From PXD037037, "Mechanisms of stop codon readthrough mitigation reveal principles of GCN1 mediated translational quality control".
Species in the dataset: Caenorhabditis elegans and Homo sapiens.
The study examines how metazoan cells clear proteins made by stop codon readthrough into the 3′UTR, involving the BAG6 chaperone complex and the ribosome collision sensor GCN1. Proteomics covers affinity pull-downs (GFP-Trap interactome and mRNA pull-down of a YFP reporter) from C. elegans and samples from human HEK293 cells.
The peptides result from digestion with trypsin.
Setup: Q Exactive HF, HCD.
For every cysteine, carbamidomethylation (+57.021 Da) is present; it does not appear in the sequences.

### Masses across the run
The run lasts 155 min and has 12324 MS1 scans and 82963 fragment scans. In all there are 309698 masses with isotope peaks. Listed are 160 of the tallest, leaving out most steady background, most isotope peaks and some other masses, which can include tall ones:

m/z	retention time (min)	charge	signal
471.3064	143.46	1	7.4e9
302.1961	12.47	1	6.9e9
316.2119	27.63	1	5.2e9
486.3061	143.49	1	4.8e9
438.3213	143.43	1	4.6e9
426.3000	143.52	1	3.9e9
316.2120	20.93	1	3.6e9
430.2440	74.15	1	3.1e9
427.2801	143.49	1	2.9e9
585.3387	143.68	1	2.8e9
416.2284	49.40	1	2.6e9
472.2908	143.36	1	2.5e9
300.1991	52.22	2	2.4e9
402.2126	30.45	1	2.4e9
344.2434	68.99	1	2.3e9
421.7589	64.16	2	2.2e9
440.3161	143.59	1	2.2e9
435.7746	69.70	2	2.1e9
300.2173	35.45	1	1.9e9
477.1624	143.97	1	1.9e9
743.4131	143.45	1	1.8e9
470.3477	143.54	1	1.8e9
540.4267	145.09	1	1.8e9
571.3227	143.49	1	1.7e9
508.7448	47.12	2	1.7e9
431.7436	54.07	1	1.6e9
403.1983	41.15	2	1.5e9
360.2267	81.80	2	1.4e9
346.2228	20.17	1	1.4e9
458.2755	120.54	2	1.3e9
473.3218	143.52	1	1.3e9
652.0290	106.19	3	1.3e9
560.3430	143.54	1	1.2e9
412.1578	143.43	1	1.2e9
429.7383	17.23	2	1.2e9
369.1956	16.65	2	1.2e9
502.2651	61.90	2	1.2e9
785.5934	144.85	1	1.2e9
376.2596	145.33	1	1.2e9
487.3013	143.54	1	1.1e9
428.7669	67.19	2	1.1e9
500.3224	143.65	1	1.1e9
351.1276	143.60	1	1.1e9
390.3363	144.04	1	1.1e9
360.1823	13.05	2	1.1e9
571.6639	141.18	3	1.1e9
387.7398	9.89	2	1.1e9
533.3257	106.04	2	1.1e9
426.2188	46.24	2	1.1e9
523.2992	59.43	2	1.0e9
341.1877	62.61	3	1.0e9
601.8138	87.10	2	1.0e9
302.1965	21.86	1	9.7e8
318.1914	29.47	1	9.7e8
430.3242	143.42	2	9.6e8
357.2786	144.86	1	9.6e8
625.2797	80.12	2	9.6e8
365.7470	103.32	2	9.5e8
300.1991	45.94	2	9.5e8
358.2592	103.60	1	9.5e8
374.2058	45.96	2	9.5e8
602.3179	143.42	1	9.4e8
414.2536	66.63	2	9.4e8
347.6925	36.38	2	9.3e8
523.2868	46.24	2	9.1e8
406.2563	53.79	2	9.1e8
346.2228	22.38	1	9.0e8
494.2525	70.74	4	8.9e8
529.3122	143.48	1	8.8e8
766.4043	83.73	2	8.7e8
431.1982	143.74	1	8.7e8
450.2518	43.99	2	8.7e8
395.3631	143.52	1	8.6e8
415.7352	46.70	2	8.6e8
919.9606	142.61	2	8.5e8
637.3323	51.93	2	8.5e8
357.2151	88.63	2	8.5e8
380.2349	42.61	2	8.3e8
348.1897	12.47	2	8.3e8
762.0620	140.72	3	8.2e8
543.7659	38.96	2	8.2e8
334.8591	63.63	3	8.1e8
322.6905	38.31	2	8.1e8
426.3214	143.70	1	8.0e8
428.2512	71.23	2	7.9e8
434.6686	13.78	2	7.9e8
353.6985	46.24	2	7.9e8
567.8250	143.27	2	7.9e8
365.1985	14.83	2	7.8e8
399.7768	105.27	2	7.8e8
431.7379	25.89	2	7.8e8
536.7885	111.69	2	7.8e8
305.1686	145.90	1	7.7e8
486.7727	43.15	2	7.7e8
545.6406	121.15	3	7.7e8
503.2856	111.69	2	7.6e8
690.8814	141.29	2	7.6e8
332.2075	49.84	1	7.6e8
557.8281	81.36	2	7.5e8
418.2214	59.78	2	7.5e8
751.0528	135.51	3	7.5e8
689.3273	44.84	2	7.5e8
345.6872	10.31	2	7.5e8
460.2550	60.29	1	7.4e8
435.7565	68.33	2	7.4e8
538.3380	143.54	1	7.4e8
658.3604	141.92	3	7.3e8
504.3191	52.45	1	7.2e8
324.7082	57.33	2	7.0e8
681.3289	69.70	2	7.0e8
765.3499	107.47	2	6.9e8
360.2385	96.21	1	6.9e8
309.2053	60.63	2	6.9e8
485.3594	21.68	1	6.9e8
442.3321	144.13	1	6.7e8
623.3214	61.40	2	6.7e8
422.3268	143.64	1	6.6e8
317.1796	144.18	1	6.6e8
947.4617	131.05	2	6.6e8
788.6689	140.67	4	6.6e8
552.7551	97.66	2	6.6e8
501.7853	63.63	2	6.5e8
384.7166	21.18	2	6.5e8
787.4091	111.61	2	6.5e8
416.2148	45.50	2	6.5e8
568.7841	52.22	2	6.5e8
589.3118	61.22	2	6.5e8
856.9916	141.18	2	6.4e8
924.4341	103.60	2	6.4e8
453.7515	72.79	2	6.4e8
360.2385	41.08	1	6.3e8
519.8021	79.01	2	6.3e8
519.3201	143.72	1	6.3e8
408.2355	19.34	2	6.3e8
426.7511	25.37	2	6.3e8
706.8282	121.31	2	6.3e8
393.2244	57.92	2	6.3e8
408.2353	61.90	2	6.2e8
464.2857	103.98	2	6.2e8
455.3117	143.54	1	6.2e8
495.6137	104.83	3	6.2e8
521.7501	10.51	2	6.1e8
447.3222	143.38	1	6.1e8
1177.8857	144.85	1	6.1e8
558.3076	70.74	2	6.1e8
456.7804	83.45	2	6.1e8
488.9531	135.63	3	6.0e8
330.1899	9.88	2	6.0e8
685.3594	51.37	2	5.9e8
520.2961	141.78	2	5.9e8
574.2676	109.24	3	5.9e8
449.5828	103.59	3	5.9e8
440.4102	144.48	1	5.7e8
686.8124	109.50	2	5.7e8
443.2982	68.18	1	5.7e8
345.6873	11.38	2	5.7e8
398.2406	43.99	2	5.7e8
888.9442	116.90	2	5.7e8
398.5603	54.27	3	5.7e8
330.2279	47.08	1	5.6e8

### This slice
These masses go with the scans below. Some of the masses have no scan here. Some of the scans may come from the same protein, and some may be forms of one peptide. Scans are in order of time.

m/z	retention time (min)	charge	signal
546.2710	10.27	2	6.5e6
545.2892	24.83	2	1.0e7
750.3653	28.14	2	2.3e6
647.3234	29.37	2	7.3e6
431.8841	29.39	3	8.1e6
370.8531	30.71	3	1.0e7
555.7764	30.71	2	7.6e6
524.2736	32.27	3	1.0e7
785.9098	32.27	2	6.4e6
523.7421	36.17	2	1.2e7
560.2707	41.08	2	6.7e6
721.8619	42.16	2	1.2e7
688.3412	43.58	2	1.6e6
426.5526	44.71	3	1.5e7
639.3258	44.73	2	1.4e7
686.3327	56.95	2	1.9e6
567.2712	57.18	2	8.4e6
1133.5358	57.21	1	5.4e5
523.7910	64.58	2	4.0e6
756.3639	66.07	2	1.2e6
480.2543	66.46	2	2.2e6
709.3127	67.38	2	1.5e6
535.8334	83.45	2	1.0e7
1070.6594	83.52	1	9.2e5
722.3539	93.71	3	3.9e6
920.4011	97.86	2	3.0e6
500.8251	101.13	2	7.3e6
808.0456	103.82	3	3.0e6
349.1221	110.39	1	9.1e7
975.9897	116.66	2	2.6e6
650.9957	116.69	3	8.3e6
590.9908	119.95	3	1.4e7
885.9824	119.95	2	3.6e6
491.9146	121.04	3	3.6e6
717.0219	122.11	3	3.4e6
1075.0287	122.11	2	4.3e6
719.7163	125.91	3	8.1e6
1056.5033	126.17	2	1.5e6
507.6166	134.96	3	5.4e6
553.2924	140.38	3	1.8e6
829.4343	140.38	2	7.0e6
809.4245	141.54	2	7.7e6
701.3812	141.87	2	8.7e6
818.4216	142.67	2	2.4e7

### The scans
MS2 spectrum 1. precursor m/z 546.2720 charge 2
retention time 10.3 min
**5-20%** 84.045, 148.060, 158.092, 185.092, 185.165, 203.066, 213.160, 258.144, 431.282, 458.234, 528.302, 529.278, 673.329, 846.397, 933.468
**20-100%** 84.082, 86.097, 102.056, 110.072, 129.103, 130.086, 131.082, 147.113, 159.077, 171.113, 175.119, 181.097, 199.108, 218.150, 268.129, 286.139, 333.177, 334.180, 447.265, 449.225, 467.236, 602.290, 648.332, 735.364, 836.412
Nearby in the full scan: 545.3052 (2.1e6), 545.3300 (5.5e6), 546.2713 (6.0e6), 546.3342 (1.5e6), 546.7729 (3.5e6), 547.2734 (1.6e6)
Ions assigned: imm. K-NH3 at 84.082, y_1-H2O at 129.103, y_1-NH3 at 130.086, a_2 at 131.082, y_1 at 147.113, b_2 at 159.077, internal PT-CO at 171.113, internal PT-H2O at 181.097, internal SP at 185.092, internal PT at 199.108, y_2 at 218.150, internal SPT-H2O at 268.129, internal SPT at 286.139, y_11-H2O^2 at 458.234, y_11^2 at 467.236, y_7-H2O at 529.278, y_8 at 648.332, y_9 at 735.364, y_10 at 836.412, y_11 at 933.468
Match: ASPTSTGSGGAAK
Match confidence: 0.99

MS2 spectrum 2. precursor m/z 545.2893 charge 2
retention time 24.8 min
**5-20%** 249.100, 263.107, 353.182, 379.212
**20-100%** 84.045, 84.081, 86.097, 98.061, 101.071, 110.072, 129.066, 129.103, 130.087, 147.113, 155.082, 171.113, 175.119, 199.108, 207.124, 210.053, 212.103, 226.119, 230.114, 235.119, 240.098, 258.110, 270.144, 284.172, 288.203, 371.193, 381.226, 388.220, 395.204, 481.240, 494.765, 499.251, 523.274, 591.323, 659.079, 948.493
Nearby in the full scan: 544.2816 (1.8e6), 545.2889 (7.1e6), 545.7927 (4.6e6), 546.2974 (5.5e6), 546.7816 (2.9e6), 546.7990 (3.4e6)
Ions assigned: nothing assigned
Match: unknown

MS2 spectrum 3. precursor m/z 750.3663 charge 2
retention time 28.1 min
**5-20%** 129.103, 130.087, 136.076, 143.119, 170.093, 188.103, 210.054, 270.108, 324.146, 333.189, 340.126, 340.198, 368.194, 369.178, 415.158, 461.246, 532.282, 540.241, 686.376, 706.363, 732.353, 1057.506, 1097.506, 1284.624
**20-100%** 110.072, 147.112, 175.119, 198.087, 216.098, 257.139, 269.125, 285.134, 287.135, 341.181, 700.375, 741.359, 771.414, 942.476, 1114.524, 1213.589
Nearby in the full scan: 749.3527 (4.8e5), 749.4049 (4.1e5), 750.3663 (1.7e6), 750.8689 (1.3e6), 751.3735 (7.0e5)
Ions assigned: y_1 at 175.119, a_2 at 188.103, b_2-H2O at 198.087, b_2 at 216.098, b_3-H2O at 269.125, b_3-NH3 at 270.108, b_3 at 287.135, y_3 at 333.189, b_4-H2O at 368.194, b_4-NH3 at 369.178, y_4 at 461.246, y_5 at 532.282, b_6-H2O at 540.241, y_7 at 700.375, precursor-H2O^2 at 741.359, y_8 at 771.414, y_10 at 942.476, y_11 at 1057.506, y_12-NH3 at 1097.506, y_12 at 1114.524, y_13 at 1213.589, y_14 at 1284.624
Match: QSAVGDGNAPAAQSAR
Match confidence: 0.99

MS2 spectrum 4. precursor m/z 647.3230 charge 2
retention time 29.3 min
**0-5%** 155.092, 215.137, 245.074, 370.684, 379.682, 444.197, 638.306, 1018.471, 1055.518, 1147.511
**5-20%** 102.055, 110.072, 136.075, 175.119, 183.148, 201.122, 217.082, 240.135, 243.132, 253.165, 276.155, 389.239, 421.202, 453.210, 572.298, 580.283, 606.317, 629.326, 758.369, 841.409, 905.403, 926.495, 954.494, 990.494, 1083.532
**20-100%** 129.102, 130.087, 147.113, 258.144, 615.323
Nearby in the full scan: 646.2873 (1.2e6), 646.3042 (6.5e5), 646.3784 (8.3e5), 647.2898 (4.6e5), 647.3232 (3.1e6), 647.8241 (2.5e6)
Ions assigned: imm. E at 102.055, y_1-H2O at 129.102, y_1-NH3 at 130.087, y_1 at 147.113, internal LE-CO at 215.137, internal LE at 243.132, b_2-NH3 at 253.165, y_2-H2O at 258.144, y_2 at 276.155, b_6-H2O^2 at 370.684, y_3 at 389.239, b_7-H2O^2 at 444.197, b_7^2 at 453.210, precursor-CH4SO^2 at 615.323, b_5 at 629.326, b_6 at 758.369, b_7-CH4SO at 841.409, b_7 at 905.403, b_8-CH4SO at 954.494, b_9-CH4SO at 1083.532
Match: LRETEEM(ox)LEK
Match confidence: 0.99

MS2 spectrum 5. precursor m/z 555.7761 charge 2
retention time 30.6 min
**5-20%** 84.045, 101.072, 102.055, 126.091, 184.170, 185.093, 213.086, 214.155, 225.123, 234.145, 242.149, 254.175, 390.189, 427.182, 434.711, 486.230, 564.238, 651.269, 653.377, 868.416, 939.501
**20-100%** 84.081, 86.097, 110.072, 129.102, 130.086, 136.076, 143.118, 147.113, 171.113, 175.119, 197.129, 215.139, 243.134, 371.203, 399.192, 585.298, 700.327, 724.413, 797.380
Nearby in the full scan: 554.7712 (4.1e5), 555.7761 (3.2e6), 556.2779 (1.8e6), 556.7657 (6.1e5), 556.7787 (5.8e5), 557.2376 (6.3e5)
Ions assigned: imm. E-H2O at 84.045, imm. K-NH3 at 84.081, imm. L/I at 86.097, a_1 at 102.055, imm. H at 110.072, y_1-H2O at 129.102, y_1-NH3 at 130.086, y_1 at 147.113, internal PD-CO at 185.093, internal PD at 213.086, a_2 at 215.139, b_2-H2O at 225.123, y_2 at 234.145, b_2 at 243.134, y_3 at 371.203, y_7-H2O^2 at 390.189, y_7^2 at 399.192, internal PDVD at 427.182, y_8^2 at 434.711, y_4 at 486.230, internal PDVDH at 564.238, y_5 at 585.298, internal PDVDHS at 651.269, y_6 at 700.327, y_7 at 797.380, y_8 at 868.416
Match: ELAPDVDHSK
Match confidence: 0.99

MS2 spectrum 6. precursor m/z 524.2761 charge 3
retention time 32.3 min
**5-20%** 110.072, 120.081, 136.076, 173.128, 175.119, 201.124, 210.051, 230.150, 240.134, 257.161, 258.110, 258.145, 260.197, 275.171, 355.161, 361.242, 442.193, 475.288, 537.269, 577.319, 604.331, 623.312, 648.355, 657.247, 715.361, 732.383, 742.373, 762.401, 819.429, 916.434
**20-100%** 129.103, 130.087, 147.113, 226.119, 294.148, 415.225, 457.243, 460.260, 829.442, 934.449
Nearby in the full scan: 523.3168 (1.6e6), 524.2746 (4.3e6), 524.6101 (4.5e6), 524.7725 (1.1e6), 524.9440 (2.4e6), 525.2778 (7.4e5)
Ions assigned: y_1-H2O at 129.103, y_1-NH3 at 130.087, y_1 at 147.113, b_2-NH3 at 240.134, b_2 at 257.161, y_2-NH3 at 258.145, y_2 at 275.171, internal PQE at 355.161, y_7^2 at 415.225, internal PQES at 442.193, b_4 at 457.243, y_4 at 475.288, b_5-NH3 at 537.269, y_5 at 604.331, b_6-H2O at 623.312, y_6-NH3 at 715.361, y_6 at 732.383, b_7 at 742.373, y_7 at 829.442
Match: KQEAPSTPQESIQK
Match confidence: 0.99

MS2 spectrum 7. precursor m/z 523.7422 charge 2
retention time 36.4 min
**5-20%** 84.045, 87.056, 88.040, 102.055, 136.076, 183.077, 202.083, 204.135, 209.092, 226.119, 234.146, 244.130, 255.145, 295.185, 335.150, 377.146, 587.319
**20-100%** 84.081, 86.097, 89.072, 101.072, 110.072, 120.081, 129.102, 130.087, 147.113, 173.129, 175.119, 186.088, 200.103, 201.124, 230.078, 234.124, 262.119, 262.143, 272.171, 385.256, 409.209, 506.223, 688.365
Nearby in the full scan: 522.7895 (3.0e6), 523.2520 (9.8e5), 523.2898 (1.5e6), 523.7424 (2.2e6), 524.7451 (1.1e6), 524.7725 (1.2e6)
Ions assigned: imm. E-H2O at 84.045, imm. L/I at 86.097, a_1 at 87.056, imm. D at 88.040, imm. E at 102.055, y_1 at 175.119, a_2 at 202.083, b_2 at 230.078, y_2-NH3 at 255.145, y_2 at 272.171, y_3 at 385.256, y_7^2 at 409.209, y_5 at 587.319, y_6 at 688.365
Match: NDETSDIPR
Match confidence: 0.99

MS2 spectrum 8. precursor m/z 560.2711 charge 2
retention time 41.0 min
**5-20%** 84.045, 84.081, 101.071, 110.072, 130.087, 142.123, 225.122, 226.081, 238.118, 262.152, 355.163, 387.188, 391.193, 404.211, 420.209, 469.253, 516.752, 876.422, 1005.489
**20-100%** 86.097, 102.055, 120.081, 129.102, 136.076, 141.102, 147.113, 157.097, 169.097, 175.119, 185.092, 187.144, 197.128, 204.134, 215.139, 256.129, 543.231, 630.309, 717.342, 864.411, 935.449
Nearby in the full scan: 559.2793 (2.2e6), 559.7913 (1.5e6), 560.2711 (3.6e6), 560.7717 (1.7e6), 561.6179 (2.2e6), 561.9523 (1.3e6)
Ions assigned: imm. E-H2O at 84.045, imm. K-NH3 at 84.081, imm. Q at 101.071, imm. E at 102.055, imm. F at 120.081, y_1-H2O at 129.102, y_1-NH3 at 130.087, internal PA-CO at 141.102, y_1 at 147.113, a_2 at 157.097, internal PA at 169.097, b_2 at 185.092, b_3-H2O at 238.118, b_3 at 256.129, internal PEQ at 355.163, y_3-NH3 at 387.188, y_3 at 404.211, y_9^2 at 516.752, y_5 at 630.309, y_6 at 717.342, y_7 at 864.411, y_8 at 935.449
Match: SPAFSPEQEK
Match confidence: 0.99

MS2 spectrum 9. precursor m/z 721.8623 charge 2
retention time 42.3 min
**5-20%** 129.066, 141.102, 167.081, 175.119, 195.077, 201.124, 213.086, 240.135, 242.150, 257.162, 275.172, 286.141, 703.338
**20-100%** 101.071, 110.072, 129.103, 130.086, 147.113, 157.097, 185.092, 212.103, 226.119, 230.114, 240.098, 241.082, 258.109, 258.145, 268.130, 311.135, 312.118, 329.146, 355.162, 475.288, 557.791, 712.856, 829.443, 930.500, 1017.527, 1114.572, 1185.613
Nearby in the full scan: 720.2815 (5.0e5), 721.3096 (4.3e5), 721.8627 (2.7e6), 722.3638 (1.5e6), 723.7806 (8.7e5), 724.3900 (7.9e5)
Relative to scan 6, the neutral mass is about 128.10 Da lighter. Recurring here: scan 6's y_1, y_2, y_4 and y_7. Shifted by that mass: scan 6's b_4 to 329.146 (b_3 here).
Ions assigned: a_1 at 101.071, y_1-H2O at 129.103, y_1-NH3 at 130.086, y_1 at 147.113, internal PS-CO at 157.097, internal PS-H2O at 167.081, internal PS at 185.092, internal SI at 201.124, internal PQ at 226.119, a_2 at 230.114, b_2-H2O at 240.098, b_2-NH3 at 241.082, internal IQ at 242.150, y_2-H2O at 257.162, b_2 at 258.109, y_2-NH3 at 258.145, internal PST-H2O at 268.130, y_2 at 275.172, internal PST at 286.141, b_3-H2O at 311.135, b_3-NH3 at 312.118, b_3 at 329.146, internal PQE at 355.162, y_4 at 475.288, y_10^2 at 557.791, precursor-H2O^2 at 712.856, y_7 at 829.443, y_9 at 1017.527, y_10 at 1114.572, y_11 at 1185.613
Match: QEAPSTPQESIQK
Match confidence: 0.99

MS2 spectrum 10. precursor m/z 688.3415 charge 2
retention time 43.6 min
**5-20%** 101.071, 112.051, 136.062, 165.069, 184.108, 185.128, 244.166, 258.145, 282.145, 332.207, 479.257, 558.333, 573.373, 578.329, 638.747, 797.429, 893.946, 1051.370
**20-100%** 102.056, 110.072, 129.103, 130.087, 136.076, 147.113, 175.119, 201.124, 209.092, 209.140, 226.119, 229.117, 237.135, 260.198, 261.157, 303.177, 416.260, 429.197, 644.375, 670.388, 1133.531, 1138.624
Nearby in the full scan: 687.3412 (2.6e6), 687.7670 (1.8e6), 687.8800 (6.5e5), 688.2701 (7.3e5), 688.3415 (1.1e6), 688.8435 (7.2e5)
Ions assigned: imm. Q at 101.071, imm. E at 102.056, y_1-H2O at 129.103, y_1-NH3 at 130.087, y_1 at 147.113, b_2-NH3 at 226.119, y_2-NH3 at 258.145, y_10 at 1133.531
Match: NKGDDLETDLQK
Match confidence: 0.60

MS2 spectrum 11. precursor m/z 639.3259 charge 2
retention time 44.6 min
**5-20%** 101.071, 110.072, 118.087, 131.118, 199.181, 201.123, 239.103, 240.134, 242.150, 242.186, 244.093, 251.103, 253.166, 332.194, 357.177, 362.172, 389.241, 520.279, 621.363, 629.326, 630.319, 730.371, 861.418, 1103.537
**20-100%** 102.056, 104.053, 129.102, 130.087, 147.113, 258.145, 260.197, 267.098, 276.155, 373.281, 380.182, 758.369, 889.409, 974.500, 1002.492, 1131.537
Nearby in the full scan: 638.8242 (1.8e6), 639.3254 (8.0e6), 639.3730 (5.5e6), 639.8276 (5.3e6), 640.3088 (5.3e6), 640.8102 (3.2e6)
Relative to scan 4, this peptide measures about 15.99 Da lighter. Shared peaks include scan 4's b_5, b_6, y_1, y_2 and y_3. Shifted by that mass: that scan's b_7 to 889.409.
Ions assigned: imm. E at 102.056, imm. M at 104.053, y_1-H2O at 129.102, y_1-NH3 at 130.087, y_1 at 147.113, b_2-NH3 at 253.166, y_2-H2O at 258.145, y_2 at 276.155, y_3 at 389.241, y_4 at 520.279, b_5 at 629.326, precursor-H2O^2 at 630.319, a_6 at 730.371, b_6 at 758.369, a_7 at 861.418, b_7 at 889.409, a_8 at 974.500, b_8 at 1002.492, a_9 at 1103.537, b_9 at 1131.537
Match: LRETEEMLEK
Match confidence: 0.99

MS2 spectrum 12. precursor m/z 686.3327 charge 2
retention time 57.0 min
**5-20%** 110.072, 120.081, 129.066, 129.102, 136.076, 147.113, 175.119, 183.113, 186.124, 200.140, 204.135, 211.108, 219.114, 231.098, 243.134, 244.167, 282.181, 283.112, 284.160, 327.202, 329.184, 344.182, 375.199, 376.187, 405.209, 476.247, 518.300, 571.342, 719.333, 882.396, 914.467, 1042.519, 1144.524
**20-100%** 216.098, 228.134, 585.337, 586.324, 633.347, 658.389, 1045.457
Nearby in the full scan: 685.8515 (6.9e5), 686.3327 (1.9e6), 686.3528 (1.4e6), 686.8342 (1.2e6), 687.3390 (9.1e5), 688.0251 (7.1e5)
Ions assigned: y_1-H2O at 129.102, imm. Y at 136.076, y_1 at 147.113, a_2 at 200.140, b_2-NH3 at 211.108, internal AGS at 216.098, b_2 at 228.134, b_3 at 327.202, y_4 at 405.209, y_5 at 476.247, y_7 at 719.333, y_8 at 882.396, y_9 at 1045.457, y_10 at 1144.524
Match: INVYYNEAGSNK
Match confidence: 0.99

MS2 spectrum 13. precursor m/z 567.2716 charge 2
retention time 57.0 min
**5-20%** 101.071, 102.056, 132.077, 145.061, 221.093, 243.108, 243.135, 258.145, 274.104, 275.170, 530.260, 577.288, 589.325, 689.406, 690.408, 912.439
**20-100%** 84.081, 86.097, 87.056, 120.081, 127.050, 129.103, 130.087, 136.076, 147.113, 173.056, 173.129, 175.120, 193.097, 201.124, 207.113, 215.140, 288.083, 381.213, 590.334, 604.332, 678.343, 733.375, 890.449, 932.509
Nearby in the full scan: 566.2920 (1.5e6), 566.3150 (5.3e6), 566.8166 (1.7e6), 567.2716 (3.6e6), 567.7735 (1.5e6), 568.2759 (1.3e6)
Ions assigned: imm. K-NH3 at 84.081, imm. L/I at 86.097, imm. Q at 101.071, imm. E at 102.056, y_1-H2O at 129.103, y_1-NH3 at 130.087, a_2 at 145.061, y_1 at 147.113, b_2 at 173.056, y_2-NH3 at 258.145, y_2 at 275.170, b_3 at 288.083, y_5 at 604.332, y_6 at 733.375
Match: GDDLETDLQK
Match confidence: 0.99

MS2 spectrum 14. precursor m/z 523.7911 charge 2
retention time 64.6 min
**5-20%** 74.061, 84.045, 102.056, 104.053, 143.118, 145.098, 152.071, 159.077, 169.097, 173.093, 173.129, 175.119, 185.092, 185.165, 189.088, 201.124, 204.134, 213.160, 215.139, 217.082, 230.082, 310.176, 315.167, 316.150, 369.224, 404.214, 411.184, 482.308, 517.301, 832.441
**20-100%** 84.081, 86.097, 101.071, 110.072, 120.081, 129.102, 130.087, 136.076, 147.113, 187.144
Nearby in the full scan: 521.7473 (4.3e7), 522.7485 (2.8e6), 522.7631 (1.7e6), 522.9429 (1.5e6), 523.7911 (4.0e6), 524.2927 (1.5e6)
Ions assigned: a_1 at 74.061, imm. E-H2O at 84.045, imm. K-NH3 at 84.081, imm. L/I at 86.097, imm. Q at 101.071, imm. E at 102.056, y_1-H2O at 129.102, y_1-NH3 at 130.087, y_1 at 147.113, a_2 at 173.129, b_2 at 201.124, internal VSE at 316.150, y_3 at 404.214, y_4 at 517.301
Match: TVSELLQEK
Match confidence: 0.98

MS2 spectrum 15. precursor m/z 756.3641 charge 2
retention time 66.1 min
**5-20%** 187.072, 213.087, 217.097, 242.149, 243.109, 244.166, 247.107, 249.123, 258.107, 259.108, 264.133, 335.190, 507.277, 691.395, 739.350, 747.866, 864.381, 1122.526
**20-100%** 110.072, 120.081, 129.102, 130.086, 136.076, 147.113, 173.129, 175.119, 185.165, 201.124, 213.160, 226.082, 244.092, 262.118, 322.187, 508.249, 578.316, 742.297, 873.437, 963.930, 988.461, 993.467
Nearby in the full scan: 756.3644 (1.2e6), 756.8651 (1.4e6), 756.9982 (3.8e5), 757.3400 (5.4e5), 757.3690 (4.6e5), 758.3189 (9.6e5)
Ions assigned: imm. F at 120.081, y_1-H2O at 129.102, y_1-NH3 at 130.086, y_1 at 147.113, b_2 at 262.118, y_3 at 335.190, y_5 at 507.277, y_6 at 578.316, y_7 at 691.395, y_11 at 1122.526
Match: FNQEGNMIATASTK
Match confidence: 0.99

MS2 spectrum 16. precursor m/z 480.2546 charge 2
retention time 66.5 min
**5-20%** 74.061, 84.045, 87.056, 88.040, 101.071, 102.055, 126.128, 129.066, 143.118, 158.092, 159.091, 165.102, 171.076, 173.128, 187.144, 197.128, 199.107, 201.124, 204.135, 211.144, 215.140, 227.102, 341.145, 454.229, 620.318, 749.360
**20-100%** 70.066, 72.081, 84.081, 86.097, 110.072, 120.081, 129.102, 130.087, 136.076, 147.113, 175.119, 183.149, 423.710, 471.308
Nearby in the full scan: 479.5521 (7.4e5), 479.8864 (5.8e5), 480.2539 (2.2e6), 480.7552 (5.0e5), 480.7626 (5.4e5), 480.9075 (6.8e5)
Ions assigned: imm. P at 70.066, imm. E-H2O at 84.045, imm. L/I at 86.097, imm. N at 87.056, imm. E at 102.055, y_1-NH3 at 158.092, y_1 at 175.119, a_2 at 183.149, b_2 at 211.144, internal PEN at 341.145, y_7^2 at 423.710, b_4 at 454.229, y_5 at 620.318, y_6 at 749.360
Match: IPENMLSR
Match confidence: 0.99

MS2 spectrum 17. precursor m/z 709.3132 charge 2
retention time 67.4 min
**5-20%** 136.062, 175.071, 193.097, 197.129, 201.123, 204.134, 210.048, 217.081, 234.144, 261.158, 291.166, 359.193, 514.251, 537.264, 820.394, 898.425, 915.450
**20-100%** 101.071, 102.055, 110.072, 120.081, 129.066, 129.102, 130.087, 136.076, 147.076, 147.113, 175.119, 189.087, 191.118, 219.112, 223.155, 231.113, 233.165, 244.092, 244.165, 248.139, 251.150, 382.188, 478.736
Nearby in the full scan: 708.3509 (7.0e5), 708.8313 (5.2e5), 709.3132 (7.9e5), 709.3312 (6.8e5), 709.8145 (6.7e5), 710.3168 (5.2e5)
Ions assigned: imm. E at 102.055, imm. F at 120.081, y_1-H2O at 129.102, y_1-NH3 at 130.087, a_2 at 147.076, y_1 at 147.113, b_2 at 175.071, b_3-H2O at 244.092, y_8^2 at 514.251, y_4 at 537.264, y_7 at 898.425
Match: SSSEEM(ox)TLNEFK
Match confidence: 0.90

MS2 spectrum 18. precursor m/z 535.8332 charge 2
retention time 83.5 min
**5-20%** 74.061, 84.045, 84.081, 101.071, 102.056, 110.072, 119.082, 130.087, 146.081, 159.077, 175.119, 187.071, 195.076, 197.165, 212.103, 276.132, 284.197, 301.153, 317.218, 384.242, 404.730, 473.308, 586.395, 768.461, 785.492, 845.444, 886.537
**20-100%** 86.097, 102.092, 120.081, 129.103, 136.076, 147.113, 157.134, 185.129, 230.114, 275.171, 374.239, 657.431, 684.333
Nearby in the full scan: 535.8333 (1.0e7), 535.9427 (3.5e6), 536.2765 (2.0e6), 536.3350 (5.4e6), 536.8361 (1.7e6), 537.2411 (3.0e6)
Ions assigned: imm. T at 74.061, imm. Q-NH3 at 84.045, imm. K-NH3 at 84.081, imm. L/I at 86.097, imm. Q at 101.071, y_1-H2O at 129.103, y_1-NH3 at 130.087, y_1 at 147.113, a_2 at 157.134, b_2 at 185.129, internal TQ-H2O at 212.103, internal TQ at 230.114, y_3 at 275.171, internal ALV at 284.197, internal TQA at 301.153, y_4 at 374.239, y_5 at 473.308, y_6 at 586.395, y_7 at 657.431, y_8-NH3 at 768.461, y_8 at 785.492, y_9 at 886.537
Match: ALTQALVVGAK
Match confidence: 0.99

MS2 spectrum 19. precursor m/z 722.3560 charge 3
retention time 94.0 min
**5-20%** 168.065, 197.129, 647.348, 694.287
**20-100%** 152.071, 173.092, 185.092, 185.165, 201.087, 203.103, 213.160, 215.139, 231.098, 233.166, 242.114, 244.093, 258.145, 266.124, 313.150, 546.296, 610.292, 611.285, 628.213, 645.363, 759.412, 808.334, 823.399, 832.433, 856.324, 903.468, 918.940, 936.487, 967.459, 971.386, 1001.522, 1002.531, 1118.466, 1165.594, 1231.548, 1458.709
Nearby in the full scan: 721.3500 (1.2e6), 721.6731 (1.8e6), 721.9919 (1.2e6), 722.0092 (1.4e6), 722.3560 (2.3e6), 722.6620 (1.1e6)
Ions assigned: a_2 at 173.092, b_2 at 201.087, y_6 at 610.292, y_8 at 823.399, y_9 at 936.487
Match: EALENASTNAEVLNVM(ox)GTASK
Match confidence: 0.60

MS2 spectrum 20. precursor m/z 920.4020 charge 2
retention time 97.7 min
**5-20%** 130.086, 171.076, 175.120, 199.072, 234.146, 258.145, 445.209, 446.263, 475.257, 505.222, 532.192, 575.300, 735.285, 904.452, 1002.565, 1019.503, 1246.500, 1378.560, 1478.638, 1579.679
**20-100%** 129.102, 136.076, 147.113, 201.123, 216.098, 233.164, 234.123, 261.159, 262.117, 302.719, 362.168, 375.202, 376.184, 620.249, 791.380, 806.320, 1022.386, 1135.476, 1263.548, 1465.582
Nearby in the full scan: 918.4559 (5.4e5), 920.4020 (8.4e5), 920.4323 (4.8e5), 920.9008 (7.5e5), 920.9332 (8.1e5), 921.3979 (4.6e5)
Ions assigned: y_1-H2O at 129.102, y_1-NH3 at 130.086, y_1 at 147.113, internal LS at 201.123, internal FL-CO at 233.164, a_2 at 234.123, internal FL at 261.159, b_2 at 262.117, b_3 at 375.202, y_3 at 376.184, b_4-NH3 at 445.209, y_4 at 505.222, y_5 at 620.249, y_6 at 735.285, y_7 at 806.320, y_9 at 1022.386, y_10 at 1135.476, y_11-NH3 at 1246.500, y_11 at 1263.548, y_12 at 1378.560, y_13 at 1465.582
Match: NFLSDQISEADDENDK
Match confidence: 0.99

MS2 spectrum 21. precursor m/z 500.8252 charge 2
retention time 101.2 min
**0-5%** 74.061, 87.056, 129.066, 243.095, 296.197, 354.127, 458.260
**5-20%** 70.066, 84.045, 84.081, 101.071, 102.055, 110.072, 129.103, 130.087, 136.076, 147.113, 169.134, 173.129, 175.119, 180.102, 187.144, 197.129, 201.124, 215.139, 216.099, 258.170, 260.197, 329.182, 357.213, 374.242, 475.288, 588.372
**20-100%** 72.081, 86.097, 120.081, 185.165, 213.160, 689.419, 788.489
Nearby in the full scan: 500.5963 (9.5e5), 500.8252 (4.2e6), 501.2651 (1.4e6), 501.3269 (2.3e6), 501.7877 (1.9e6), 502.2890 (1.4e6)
Ions assigned: imm. V at 72.081, imm. T at 74.061, imm. K-NH3 at 84.081, imm. L/I at 86.097, imm. N at 87.056, y_1-H2O at 129.103, y_1-NH3 at 130.087, y_1 at 147.113, internal VT-CO at 173.129, a_2 at 185.165, internal TI-CO at 187.144, internal TI-H2O at 197.129, internal VT at 201.124, b_2 at 213.160, internal TI at 215.139, internal TN at 216.099, y_2 at 260.197, internal ITN at 329.182, y_3-NH3 at 357.213, y_3 at 374.242, y_4-NH3 at 458.260, y_4 at 475.288, y_5 at 588.372, y_6 at 689.419, y_7 at 788.489
Match: VLVTITNLK
Match confidence: 0.99

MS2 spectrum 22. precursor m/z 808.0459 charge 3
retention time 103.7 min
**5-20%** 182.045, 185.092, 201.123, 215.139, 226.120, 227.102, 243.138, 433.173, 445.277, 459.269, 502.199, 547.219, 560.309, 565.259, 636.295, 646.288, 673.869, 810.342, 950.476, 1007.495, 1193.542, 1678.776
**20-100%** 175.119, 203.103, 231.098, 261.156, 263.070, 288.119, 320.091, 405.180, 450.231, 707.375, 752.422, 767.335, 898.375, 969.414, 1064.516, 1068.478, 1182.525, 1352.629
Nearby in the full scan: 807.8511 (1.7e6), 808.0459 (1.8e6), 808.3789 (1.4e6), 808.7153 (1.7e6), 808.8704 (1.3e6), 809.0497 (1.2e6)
Ions assigned: a_2 at 203.103, b_2 at 231.098, y_2 at 261.156, b_3 at 288.119, y_4 at 445.277, y_5 at 560.309, y_6 at 707.375, y_8 at 950.476, y_9 at 1007.495, y_10 at 1064.516, y_16 at 1678.776
Match: TEGVDNKPEASTEGGGWFDAINK
Match confidence: 0.99

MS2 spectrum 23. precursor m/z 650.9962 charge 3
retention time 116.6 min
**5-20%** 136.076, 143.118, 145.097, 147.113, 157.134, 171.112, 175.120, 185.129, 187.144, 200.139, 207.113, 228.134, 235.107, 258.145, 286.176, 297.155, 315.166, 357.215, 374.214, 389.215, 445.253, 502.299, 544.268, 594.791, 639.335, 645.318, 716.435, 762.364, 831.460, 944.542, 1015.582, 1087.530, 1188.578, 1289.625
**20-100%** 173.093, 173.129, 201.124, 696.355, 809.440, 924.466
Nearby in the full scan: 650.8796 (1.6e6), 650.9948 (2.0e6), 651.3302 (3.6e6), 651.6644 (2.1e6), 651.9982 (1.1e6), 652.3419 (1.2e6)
Ions assigned: imm. Y at 136.076, internal LG-CO at 143.118, internal LG at 171.112, a_2 at 173.129, y_1 at 175.120, b_2 at 201.124, internal SF-CO at 207.113, internal LGG at 228.134, internal SF at 235.107, b_3 at 258.145, b_4-H2O at 297.155, b_4 at 315.166, y_3 at 374.214, y_4 at 445.253, y_10^2 at 544.268, y_11^2 at 594.791, y_6 at 639.335, y_12^2 at 645.318, y_7 at 696.355, y_14^2 at 762.364, y_8 at 809.440, y_9 at 924.466, y_10 at 1087.530, y_11 at 1188.578, y_12 at 1289.625
Match: SLGGISFTTYDLGGHAQAR
Match confidence: 0.99

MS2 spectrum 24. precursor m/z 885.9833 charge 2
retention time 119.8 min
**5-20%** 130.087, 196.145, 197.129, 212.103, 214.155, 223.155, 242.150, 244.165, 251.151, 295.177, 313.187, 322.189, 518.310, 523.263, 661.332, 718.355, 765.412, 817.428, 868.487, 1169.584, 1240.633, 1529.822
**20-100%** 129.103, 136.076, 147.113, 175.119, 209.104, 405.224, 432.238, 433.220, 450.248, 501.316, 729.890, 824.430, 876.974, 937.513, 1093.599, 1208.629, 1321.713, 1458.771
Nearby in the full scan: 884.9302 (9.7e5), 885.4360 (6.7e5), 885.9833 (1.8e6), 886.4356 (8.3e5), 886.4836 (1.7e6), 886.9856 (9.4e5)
Ions assigned: imm. Y at 136.076, y_1 at 175.119, internal AH at 209.104, a_2 at 214.155, internal HI-CO at 223.155, b_2 at 242.150, internal HI at 251.151, b_3-H2O at 295.177, b_3 at 313.187, internal LAH at 322.189, b_4-H2O at 432.238, b_4-NH3 at 433.220, b_4 at 450.248, y_4 at 523.263, b_6-NH3 at 661.332, b_7-NH3 at 718.355, y_13^2 at 729.890, y_14^2 at 765.412, b_8-NH3 at 817.428, y_7 at 824.430, precursor-H2O^2 at 876.974, y_8 at 937.513, y_10 at 1093.599, y_11 at 1208.629, y_12 at 1321.713, y_13 at 1458.771, y_14 at 1529.822
Match: QLAHIDGVLSTIGYQR
Match confidence: 0.99

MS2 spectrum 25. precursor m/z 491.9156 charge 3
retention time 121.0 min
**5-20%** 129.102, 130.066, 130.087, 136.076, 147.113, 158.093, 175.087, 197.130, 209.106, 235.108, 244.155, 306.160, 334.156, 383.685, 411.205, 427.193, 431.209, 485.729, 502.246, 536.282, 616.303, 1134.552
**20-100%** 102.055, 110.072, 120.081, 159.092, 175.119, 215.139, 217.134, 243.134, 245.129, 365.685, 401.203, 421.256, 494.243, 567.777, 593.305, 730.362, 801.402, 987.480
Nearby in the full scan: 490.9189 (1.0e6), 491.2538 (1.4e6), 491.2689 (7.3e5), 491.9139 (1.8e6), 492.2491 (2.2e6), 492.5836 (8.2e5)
Ions assigned: imm. E at 102.055, imm. H at 110.072, imm. F at 120.081, y_1-NH3 at 158.093, imm. W at 159.092, y_1 at 175.119, a_2 at 215.139, internal PF-CO at 217.134, b_2 at 243.134, internal PF at 245.129, internal FW-CO at 306.160, internal FW at 334.156, y_6^2 at 365.685, y_7^2 at 401.203, y_10^3 at 411.205, y_3 at 421.256, internal PFW at 431.209, y_8-NH3^2 at 485.729, y_8^2 at 494.243, internal PFWA at 502.246, y_4 at 536.282, y_9^2 at 567.777, y_5 at 593.305, y_10^2 at 616.303, y_6 at 730.362, y_7 at 801.402, y_8 at 987.480, y_9 at 1134.552
Match: LEPFWAHGDFVR
Match confidence: 0.99

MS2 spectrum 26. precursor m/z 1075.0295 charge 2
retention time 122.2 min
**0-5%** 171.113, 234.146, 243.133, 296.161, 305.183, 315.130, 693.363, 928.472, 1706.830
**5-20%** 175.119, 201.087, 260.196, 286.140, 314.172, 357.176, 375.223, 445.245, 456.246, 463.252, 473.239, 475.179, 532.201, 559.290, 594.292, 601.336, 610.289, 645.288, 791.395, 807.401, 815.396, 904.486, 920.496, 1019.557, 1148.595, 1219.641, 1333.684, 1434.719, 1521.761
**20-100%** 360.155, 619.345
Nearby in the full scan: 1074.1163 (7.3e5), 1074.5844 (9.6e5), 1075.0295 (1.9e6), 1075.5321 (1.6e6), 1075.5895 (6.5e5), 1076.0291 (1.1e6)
Ions assigned: b_2 at 201.087, y_2 at 234.146, b_3-H2O at 296.161, y_3 at 305.183, b_3 at 314.172, internal ENA at 315.130, internal LEN at 357.176, y_5-H2O at 445.245, internal EVLN at 456.246, y_5 at 463.252, y_6 at 594.292, b_6-H2O at 610.289, y_7 at 693.363, y_8 at 807.401, y_9 at 920.496, y_10 at 1019.557, y_11 at 1148.595, y_12 at 1219.641, y_13 at 1333.684, y_14 at 1434.719, y_15 at 1521.761, y_17 at 1706.830
Match: EALENASTNAEVLNVMGTASK
Match confidence: 0.99

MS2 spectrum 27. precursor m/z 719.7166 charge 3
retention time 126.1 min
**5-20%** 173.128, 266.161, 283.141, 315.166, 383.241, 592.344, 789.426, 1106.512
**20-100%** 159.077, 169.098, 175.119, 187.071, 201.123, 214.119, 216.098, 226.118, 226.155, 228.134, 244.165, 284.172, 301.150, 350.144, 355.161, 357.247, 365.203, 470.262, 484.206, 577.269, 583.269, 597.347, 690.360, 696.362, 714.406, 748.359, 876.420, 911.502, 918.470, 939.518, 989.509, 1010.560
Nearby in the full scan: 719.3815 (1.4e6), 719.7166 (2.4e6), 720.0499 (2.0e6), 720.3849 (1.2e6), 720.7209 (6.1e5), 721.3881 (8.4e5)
Ions assigned: b_2 at 214.119, y_2-H2O at 266.161, b_3-H2O at 283.141, y_2 at 284.172, b_3 at 301.150, y_3 at 383.241, y_5 at 597.347, y_8 at 911.502, y_9 at 1010.560
Match: VNSLTNQVQYVSQVVDVHK
Match confidence: 0.90

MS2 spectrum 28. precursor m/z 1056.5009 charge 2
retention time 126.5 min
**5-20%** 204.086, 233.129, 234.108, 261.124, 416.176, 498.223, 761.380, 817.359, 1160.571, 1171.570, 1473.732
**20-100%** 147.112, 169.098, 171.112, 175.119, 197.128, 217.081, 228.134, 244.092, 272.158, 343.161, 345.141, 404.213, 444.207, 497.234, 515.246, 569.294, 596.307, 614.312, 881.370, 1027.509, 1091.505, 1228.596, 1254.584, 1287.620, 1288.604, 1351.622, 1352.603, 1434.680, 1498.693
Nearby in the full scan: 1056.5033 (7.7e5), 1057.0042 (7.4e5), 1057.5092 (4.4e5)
Ions assigned: y_1 at 147.112, b_2 at 171.112, internal TD at 217.081, internal QV at 228.134, internal PY-CO at 233.129, internal DQ at 244.092, internal PY at 261.124, b_3 at 272.158, internal DQV at 343.161, internal TDQ at 345.141, y_3 at 404.213, internal VTDQ at 444.207, b_5-H2O at 497.234, b_5-NH3 at 498.223, b_5 at 515.246, b_6-H2O at 596.307, b_6 at 614.312, b_7 at 761.380, y_7 at 881.370, y_9-CH4SO at 1027.509, y_9 at 1091.505, y_10 at 1254.584, y_11-CH4SO at 1287.620, y_11 at 1351.622, y_12-CH4SO at 1434.680, y_12 at 1498.693
Match: AVTDQVFPYPLNM(ox)TDEQK
Match confidence: 0.99

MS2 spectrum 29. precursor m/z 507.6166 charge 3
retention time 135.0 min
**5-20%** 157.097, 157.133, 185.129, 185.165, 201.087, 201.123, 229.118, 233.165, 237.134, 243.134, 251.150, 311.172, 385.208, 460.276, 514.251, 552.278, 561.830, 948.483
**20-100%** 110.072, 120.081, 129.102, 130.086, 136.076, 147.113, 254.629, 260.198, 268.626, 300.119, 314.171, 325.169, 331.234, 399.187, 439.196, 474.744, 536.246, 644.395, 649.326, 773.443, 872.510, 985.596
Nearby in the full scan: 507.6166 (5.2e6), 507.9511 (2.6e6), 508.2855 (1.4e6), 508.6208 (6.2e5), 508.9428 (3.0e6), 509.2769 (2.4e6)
Ions assigned: imm. H at 110.072, y_1-H2O at 129.102, y_1-NH3 at 130.086, y_1 at 147.113, a_2 at 157.097, internal AL-CO at 157.133, internal AL at 185.129, internal EA at 201.087, internal VE-CO at 201.123, internal VE at 229.118, internal VH at 237.134, internal LE at 243.134, internal HL at 251.150, y_2 at 260.198, b_5^2 at 268.626, b_3 at 300.119, internal EAL at 314.171, b_6^2 at 325.169, y_3 at 331.234, internal ALEA at 385.208, b_4 at 399.187, internal SDVH at 439.196, y_4 at 460.276, b_9^2 at 474.744, b_5 at 536.246, y_10^2 at 561.830, y_6 at 644.395, b_6 at 649.326, y_7 at 773.443, y_8 at 872.510, b_9 at 948.483, y_9 at 985.596
Match: PSDVHLVEALEALK
Match confidence: 0.99

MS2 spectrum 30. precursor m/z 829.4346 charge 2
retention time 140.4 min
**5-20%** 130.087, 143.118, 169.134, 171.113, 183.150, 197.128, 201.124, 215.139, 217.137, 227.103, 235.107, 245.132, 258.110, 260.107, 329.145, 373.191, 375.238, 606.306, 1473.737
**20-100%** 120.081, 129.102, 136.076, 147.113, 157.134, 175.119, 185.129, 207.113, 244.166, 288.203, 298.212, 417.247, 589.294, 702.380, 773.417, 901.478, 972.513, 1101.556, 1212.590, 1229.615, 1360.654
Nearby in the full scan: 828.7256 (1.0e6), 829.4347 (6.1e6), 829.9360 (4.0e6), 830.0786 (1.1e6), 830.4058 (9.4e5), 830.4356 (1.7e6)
Ions assigned: internal LG-CO at 143.118, a_2 at 157.134, internal LG at 171.113, y_1 at 175.119, b_2 at 185.129, internal LM-CO at 217.137, internal LM at 245.132, internal QE at 258.110, internal MQ at 260.107, y_2 at 288.203, b_3 at 298.212, internal QEA at 329.145, internal LMQ at 373.191, y_3 at 417.247, y_5 at 589.294, y_11-H2O^2 at 606.306, y_6 at 702.380, y_7 at 773.417, y_8 at 901.478, y_9 at 972.513, y_10 at 1101.556, y_11-NH3 at 1212.590, y_11 at 1229.615, y_12 at 1360.654, y_13 at 1473.737
Match: AILMQEAQALGDEIR
Match confidence: 0.99

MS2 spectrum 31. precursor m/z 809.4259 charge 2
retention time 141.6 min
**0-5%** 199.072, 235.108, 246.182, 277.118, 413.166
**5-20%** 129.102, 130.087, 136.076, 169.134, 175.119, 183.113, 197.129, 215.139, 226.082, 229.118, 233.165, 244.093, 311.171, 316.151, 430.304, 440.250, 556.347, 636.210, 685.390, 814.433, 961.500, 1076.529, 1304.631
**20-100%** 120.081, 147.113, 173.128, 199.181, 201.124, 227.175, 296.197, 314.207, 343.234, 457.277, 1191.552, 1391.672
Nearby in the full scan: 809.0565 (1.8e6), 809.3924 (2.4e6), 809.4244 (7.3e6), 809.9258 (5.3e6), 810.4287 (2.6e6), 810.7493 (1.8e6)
Ions assigned: imm. F at 120.081, y_1-H2O at 129.102, y_1-NH3 at 130.087, y_1 at 147.113, internal PV-CO at 169.134, internal LS-CO at 173.128, internal LS-H2O at 183.113, internal PV at 197.129, a_2 at 199.181, internal LS at 201.124, b_2 at 227.175, internal LD at 229.118, y_2 at 246.182, internal FE at 277.118, b_3-H2O at 296.197, internal VNP at 311.171, b_3 at 314.207, internal SLD at 316.151, y_3 at 343.234, y_4-NH3 at 440.250, y_4 at 457.277, y_5 at 556.347, y_6 at 685.390, y_7 at 814.433, y_8 at 961.500, y_9 at 1076.529, y_10 at 1191.552, y_11 at 1304.631, y_12 at 1391.672
Match: ILSLDDFEEVNPVK
Match confidence: 0.99

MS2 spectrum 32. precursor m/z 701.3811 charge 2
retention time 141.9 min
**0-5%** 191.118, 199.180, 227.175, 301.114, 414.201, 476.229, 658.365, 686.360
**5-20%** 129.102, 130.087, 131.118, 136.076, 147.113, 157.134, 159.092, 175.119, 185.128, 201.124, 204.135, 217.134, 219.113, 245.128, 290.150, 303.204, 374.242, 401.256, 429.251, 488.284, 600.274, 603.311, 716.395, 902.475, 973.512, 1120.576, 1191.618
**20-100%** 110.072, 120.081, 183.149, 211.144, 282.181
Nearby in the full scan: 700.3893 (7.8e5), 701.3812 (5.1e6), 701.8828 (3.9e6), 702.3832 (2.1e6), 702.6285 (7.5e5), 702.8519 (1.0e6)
Ions assigned: imm. F at 120.081, y_1-H2O at 129.102, y_1-NH3 at 130.087, y_1 at 147.113, internal IA-CO at 157.134, imm. W at 159.092, a_2 at 183.149, internal IA at 185.128, internal AF-CO at 191.118, y_2 at 204.135, b_2 at 211.144, internal AF at 219.113, b_3 at 282.181, internal AFA at 290.150, internal DNA at 301.114, y_3 at 303.204, y_4 at 374.242, a_4 at 401.256, internal IDNA at 414.201, b_4 at 429.251, internal AFAW at 476.229, y_5 at 488.284, y_6 at 603.311, b_6 at 686.360, y_7 at 716.395, y_8 at 902.475, y_9 at 973.512, y_10 at 1120.576, y_11 at 1191.618
Match: PIAFAWIDNAVGK
Match confidence: 0.99

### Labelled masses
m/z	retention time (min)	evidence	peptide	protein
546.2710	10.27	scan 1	ASPTSTGSGGAAK	atg-18
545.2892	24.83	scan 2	unassigned	-
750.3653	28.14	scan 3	QSAVGDGNAPAAQSAR	hecd-1
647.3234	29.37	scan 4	LRETEEM(ox)LEK	vps-32.1
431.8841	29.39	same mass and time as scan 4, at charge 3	LRETEEM(ox)LEK	vps-32.1
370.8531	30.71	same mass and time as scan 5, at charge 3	ELAPDVDHSK	Dimethylglycine dehydrogenase, mitochondrial (A0A486WWC6)
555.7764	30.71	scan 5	ELAPDVDHSK	Dimethylglycine dehydrogenase, mitochondrial (A0A486WWC6)
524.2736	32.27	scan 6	KQEAPSTPQESIQK	vps-32.1
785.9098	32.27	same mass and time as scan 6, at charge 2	KQEAPSTPQESIQK	vps-32.1
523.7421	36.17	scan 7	NDETSDIPR	acdh-12
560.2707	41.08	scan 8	SPAFSPEQEK	lntl-1
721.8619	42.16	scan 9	QEAPSTPQESIQK	vps-32.1
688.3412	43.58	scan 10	NKGDDLETDLQK (uncertain)	sco-1, if the peptide is right
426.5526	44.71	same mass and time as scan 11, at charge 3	LRETEEMLEK	vps-32.1
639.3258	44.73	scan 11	LRETEEMLEK	vps-32.1
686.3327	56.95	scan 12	INVYYNEAGSNK	mec-7
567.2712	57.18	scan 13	GDDLETDLQK	sco-1
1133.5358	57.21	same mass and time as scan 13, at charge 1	GDDLETDLQK	sco-1
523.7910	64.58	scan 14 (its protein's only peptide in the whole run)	TVSELLQEK	SNAPC4 (rests on one peptide)
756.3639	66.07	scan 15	FNQEGNMIATASTK	atg-18
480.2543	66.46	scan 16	IPENMLSR	cox-15
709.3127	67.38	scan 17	SSSEEM(ox)TLNEFK	cox-15
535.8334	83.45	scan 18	ALTQALVVGAK	Dimethylglycine dehydrogenase, mitochondrial (A0A486WWC6)
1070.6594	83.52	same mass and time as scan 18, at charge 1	ALTQALVVGAK	Dimethylglycine dehydrogenase, mitochondrial (A0A486WWC6)
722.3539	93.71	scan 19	EALENASTNAEVLNVM(ox)GTASK (uncertain)	vps-32.1, if the peptide is right
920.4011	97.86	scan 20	NFLSDQISEADDENDK	ubxn-6
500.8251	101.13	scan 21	VLVTITNLK	lntl-1
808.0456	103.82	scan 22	TEGVDNKPEASTEGGGWFDAINK	atg-18
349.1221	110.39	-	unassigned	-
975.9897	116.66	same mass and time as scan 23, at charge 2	SLGGISFTTYDLGGHAQAR	sar-1
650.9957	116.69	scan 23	SLGGISFTTYDLGGHAQAR	sar-1
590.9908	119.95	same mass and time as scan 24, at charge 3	QLAHIDGVLSTIGYQR	vps-32.1
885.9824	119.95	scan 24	QLAHIDGVLSTIGYQR	vps-32.1
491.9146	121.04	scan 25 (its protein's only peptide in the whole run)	LEPFWAHGDFVR	sur-5 (rests on one peptide)
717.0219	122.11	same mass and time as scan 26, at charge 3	EALENASTNAEVLNVMGTASK	vps-32.1
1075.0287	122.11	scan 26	EALENASTNAEVLNVMGTASK	vps-32.1
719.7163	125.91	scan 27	VNSLTNQVQYVSQVVDVHK	abi-1
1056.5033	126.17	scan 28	AVTDQVFPYPLNM(ox)TDEQK	acdh-12
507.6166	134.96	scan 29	PSDVHLVEALEALK	ubxn-6
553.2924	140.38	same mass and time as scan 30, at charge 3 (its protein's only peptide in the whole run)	AILMQEAQALGDEIR	hars-1 (rests on one peptide)
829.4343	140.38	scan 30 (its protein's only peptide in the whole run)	AILMQEAQALGDEIR	hars-1 (rests on one peptide)
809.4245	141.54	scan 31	ILSLDDFEEVNPVK	hecd-1
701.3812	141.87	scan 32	PIAFAWIDNAVGK	Dimethylglycine dehydrogenase, mitochondrial (A0A486WWC6)
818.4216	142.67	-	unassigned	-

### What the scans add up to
- Scans 1, 15 and 22: 3 peptides of Autophagy-related protein 18 (atg-18, O16466). These scans cover residues 196-209, 266-288 and 374-386 of its 412 residues.
- Scans 3 and 31: 2 peptides of E3 ubiquitin-protein ligase hecd-1 (hecd-1, V6CLA2). These scans cover residues 541-556 and 2384-2397 of its 2648 residues.
- Scans 4, 6, 9, 11, 24 and 26: 5 peptides of Charged multivesicular body protein 4b (vps-32.1, Q18886). These scans cover residues 12-35 and 75-111 of its 221 residues. Scan 19 may belong here too.
- Scans 5, 18 and 32: 3 peptides of Dimethylglycine dehydrogenase, mitochondrial (CELE_Y37E3.17, A0A486WWC6). These scans cover residues 162-171, 188-198 and 801-813 of its 840 residues.
- Scans 7 and 28: 2 peptides of Very long-chain specific acyl-CoA dehydrogenase, mitochondrial (acdh-12, Q19057). These scans cover residues 51-68 and 91-99 of its 613 residues.
- Scans 8 and 21: 2 peptides of LIN-24 (Twenty-four) Like (lntl-1, H2KYP1). These scans cover residues 10-19 and 228-236 of its 302 residues.
- Scans 16 and 17: 2 peptides of EOG090X04TT (cox-15, Q22251). These scans cover residues 116-127 and 286-293 of its 395 residues.
- Scans 20 and 29: 2 peptides of UBX domain-containing protein 6 (ubxn-6, Q8WTJ4). These scans cover residues 146-161 and 246-259 of its 437 residues.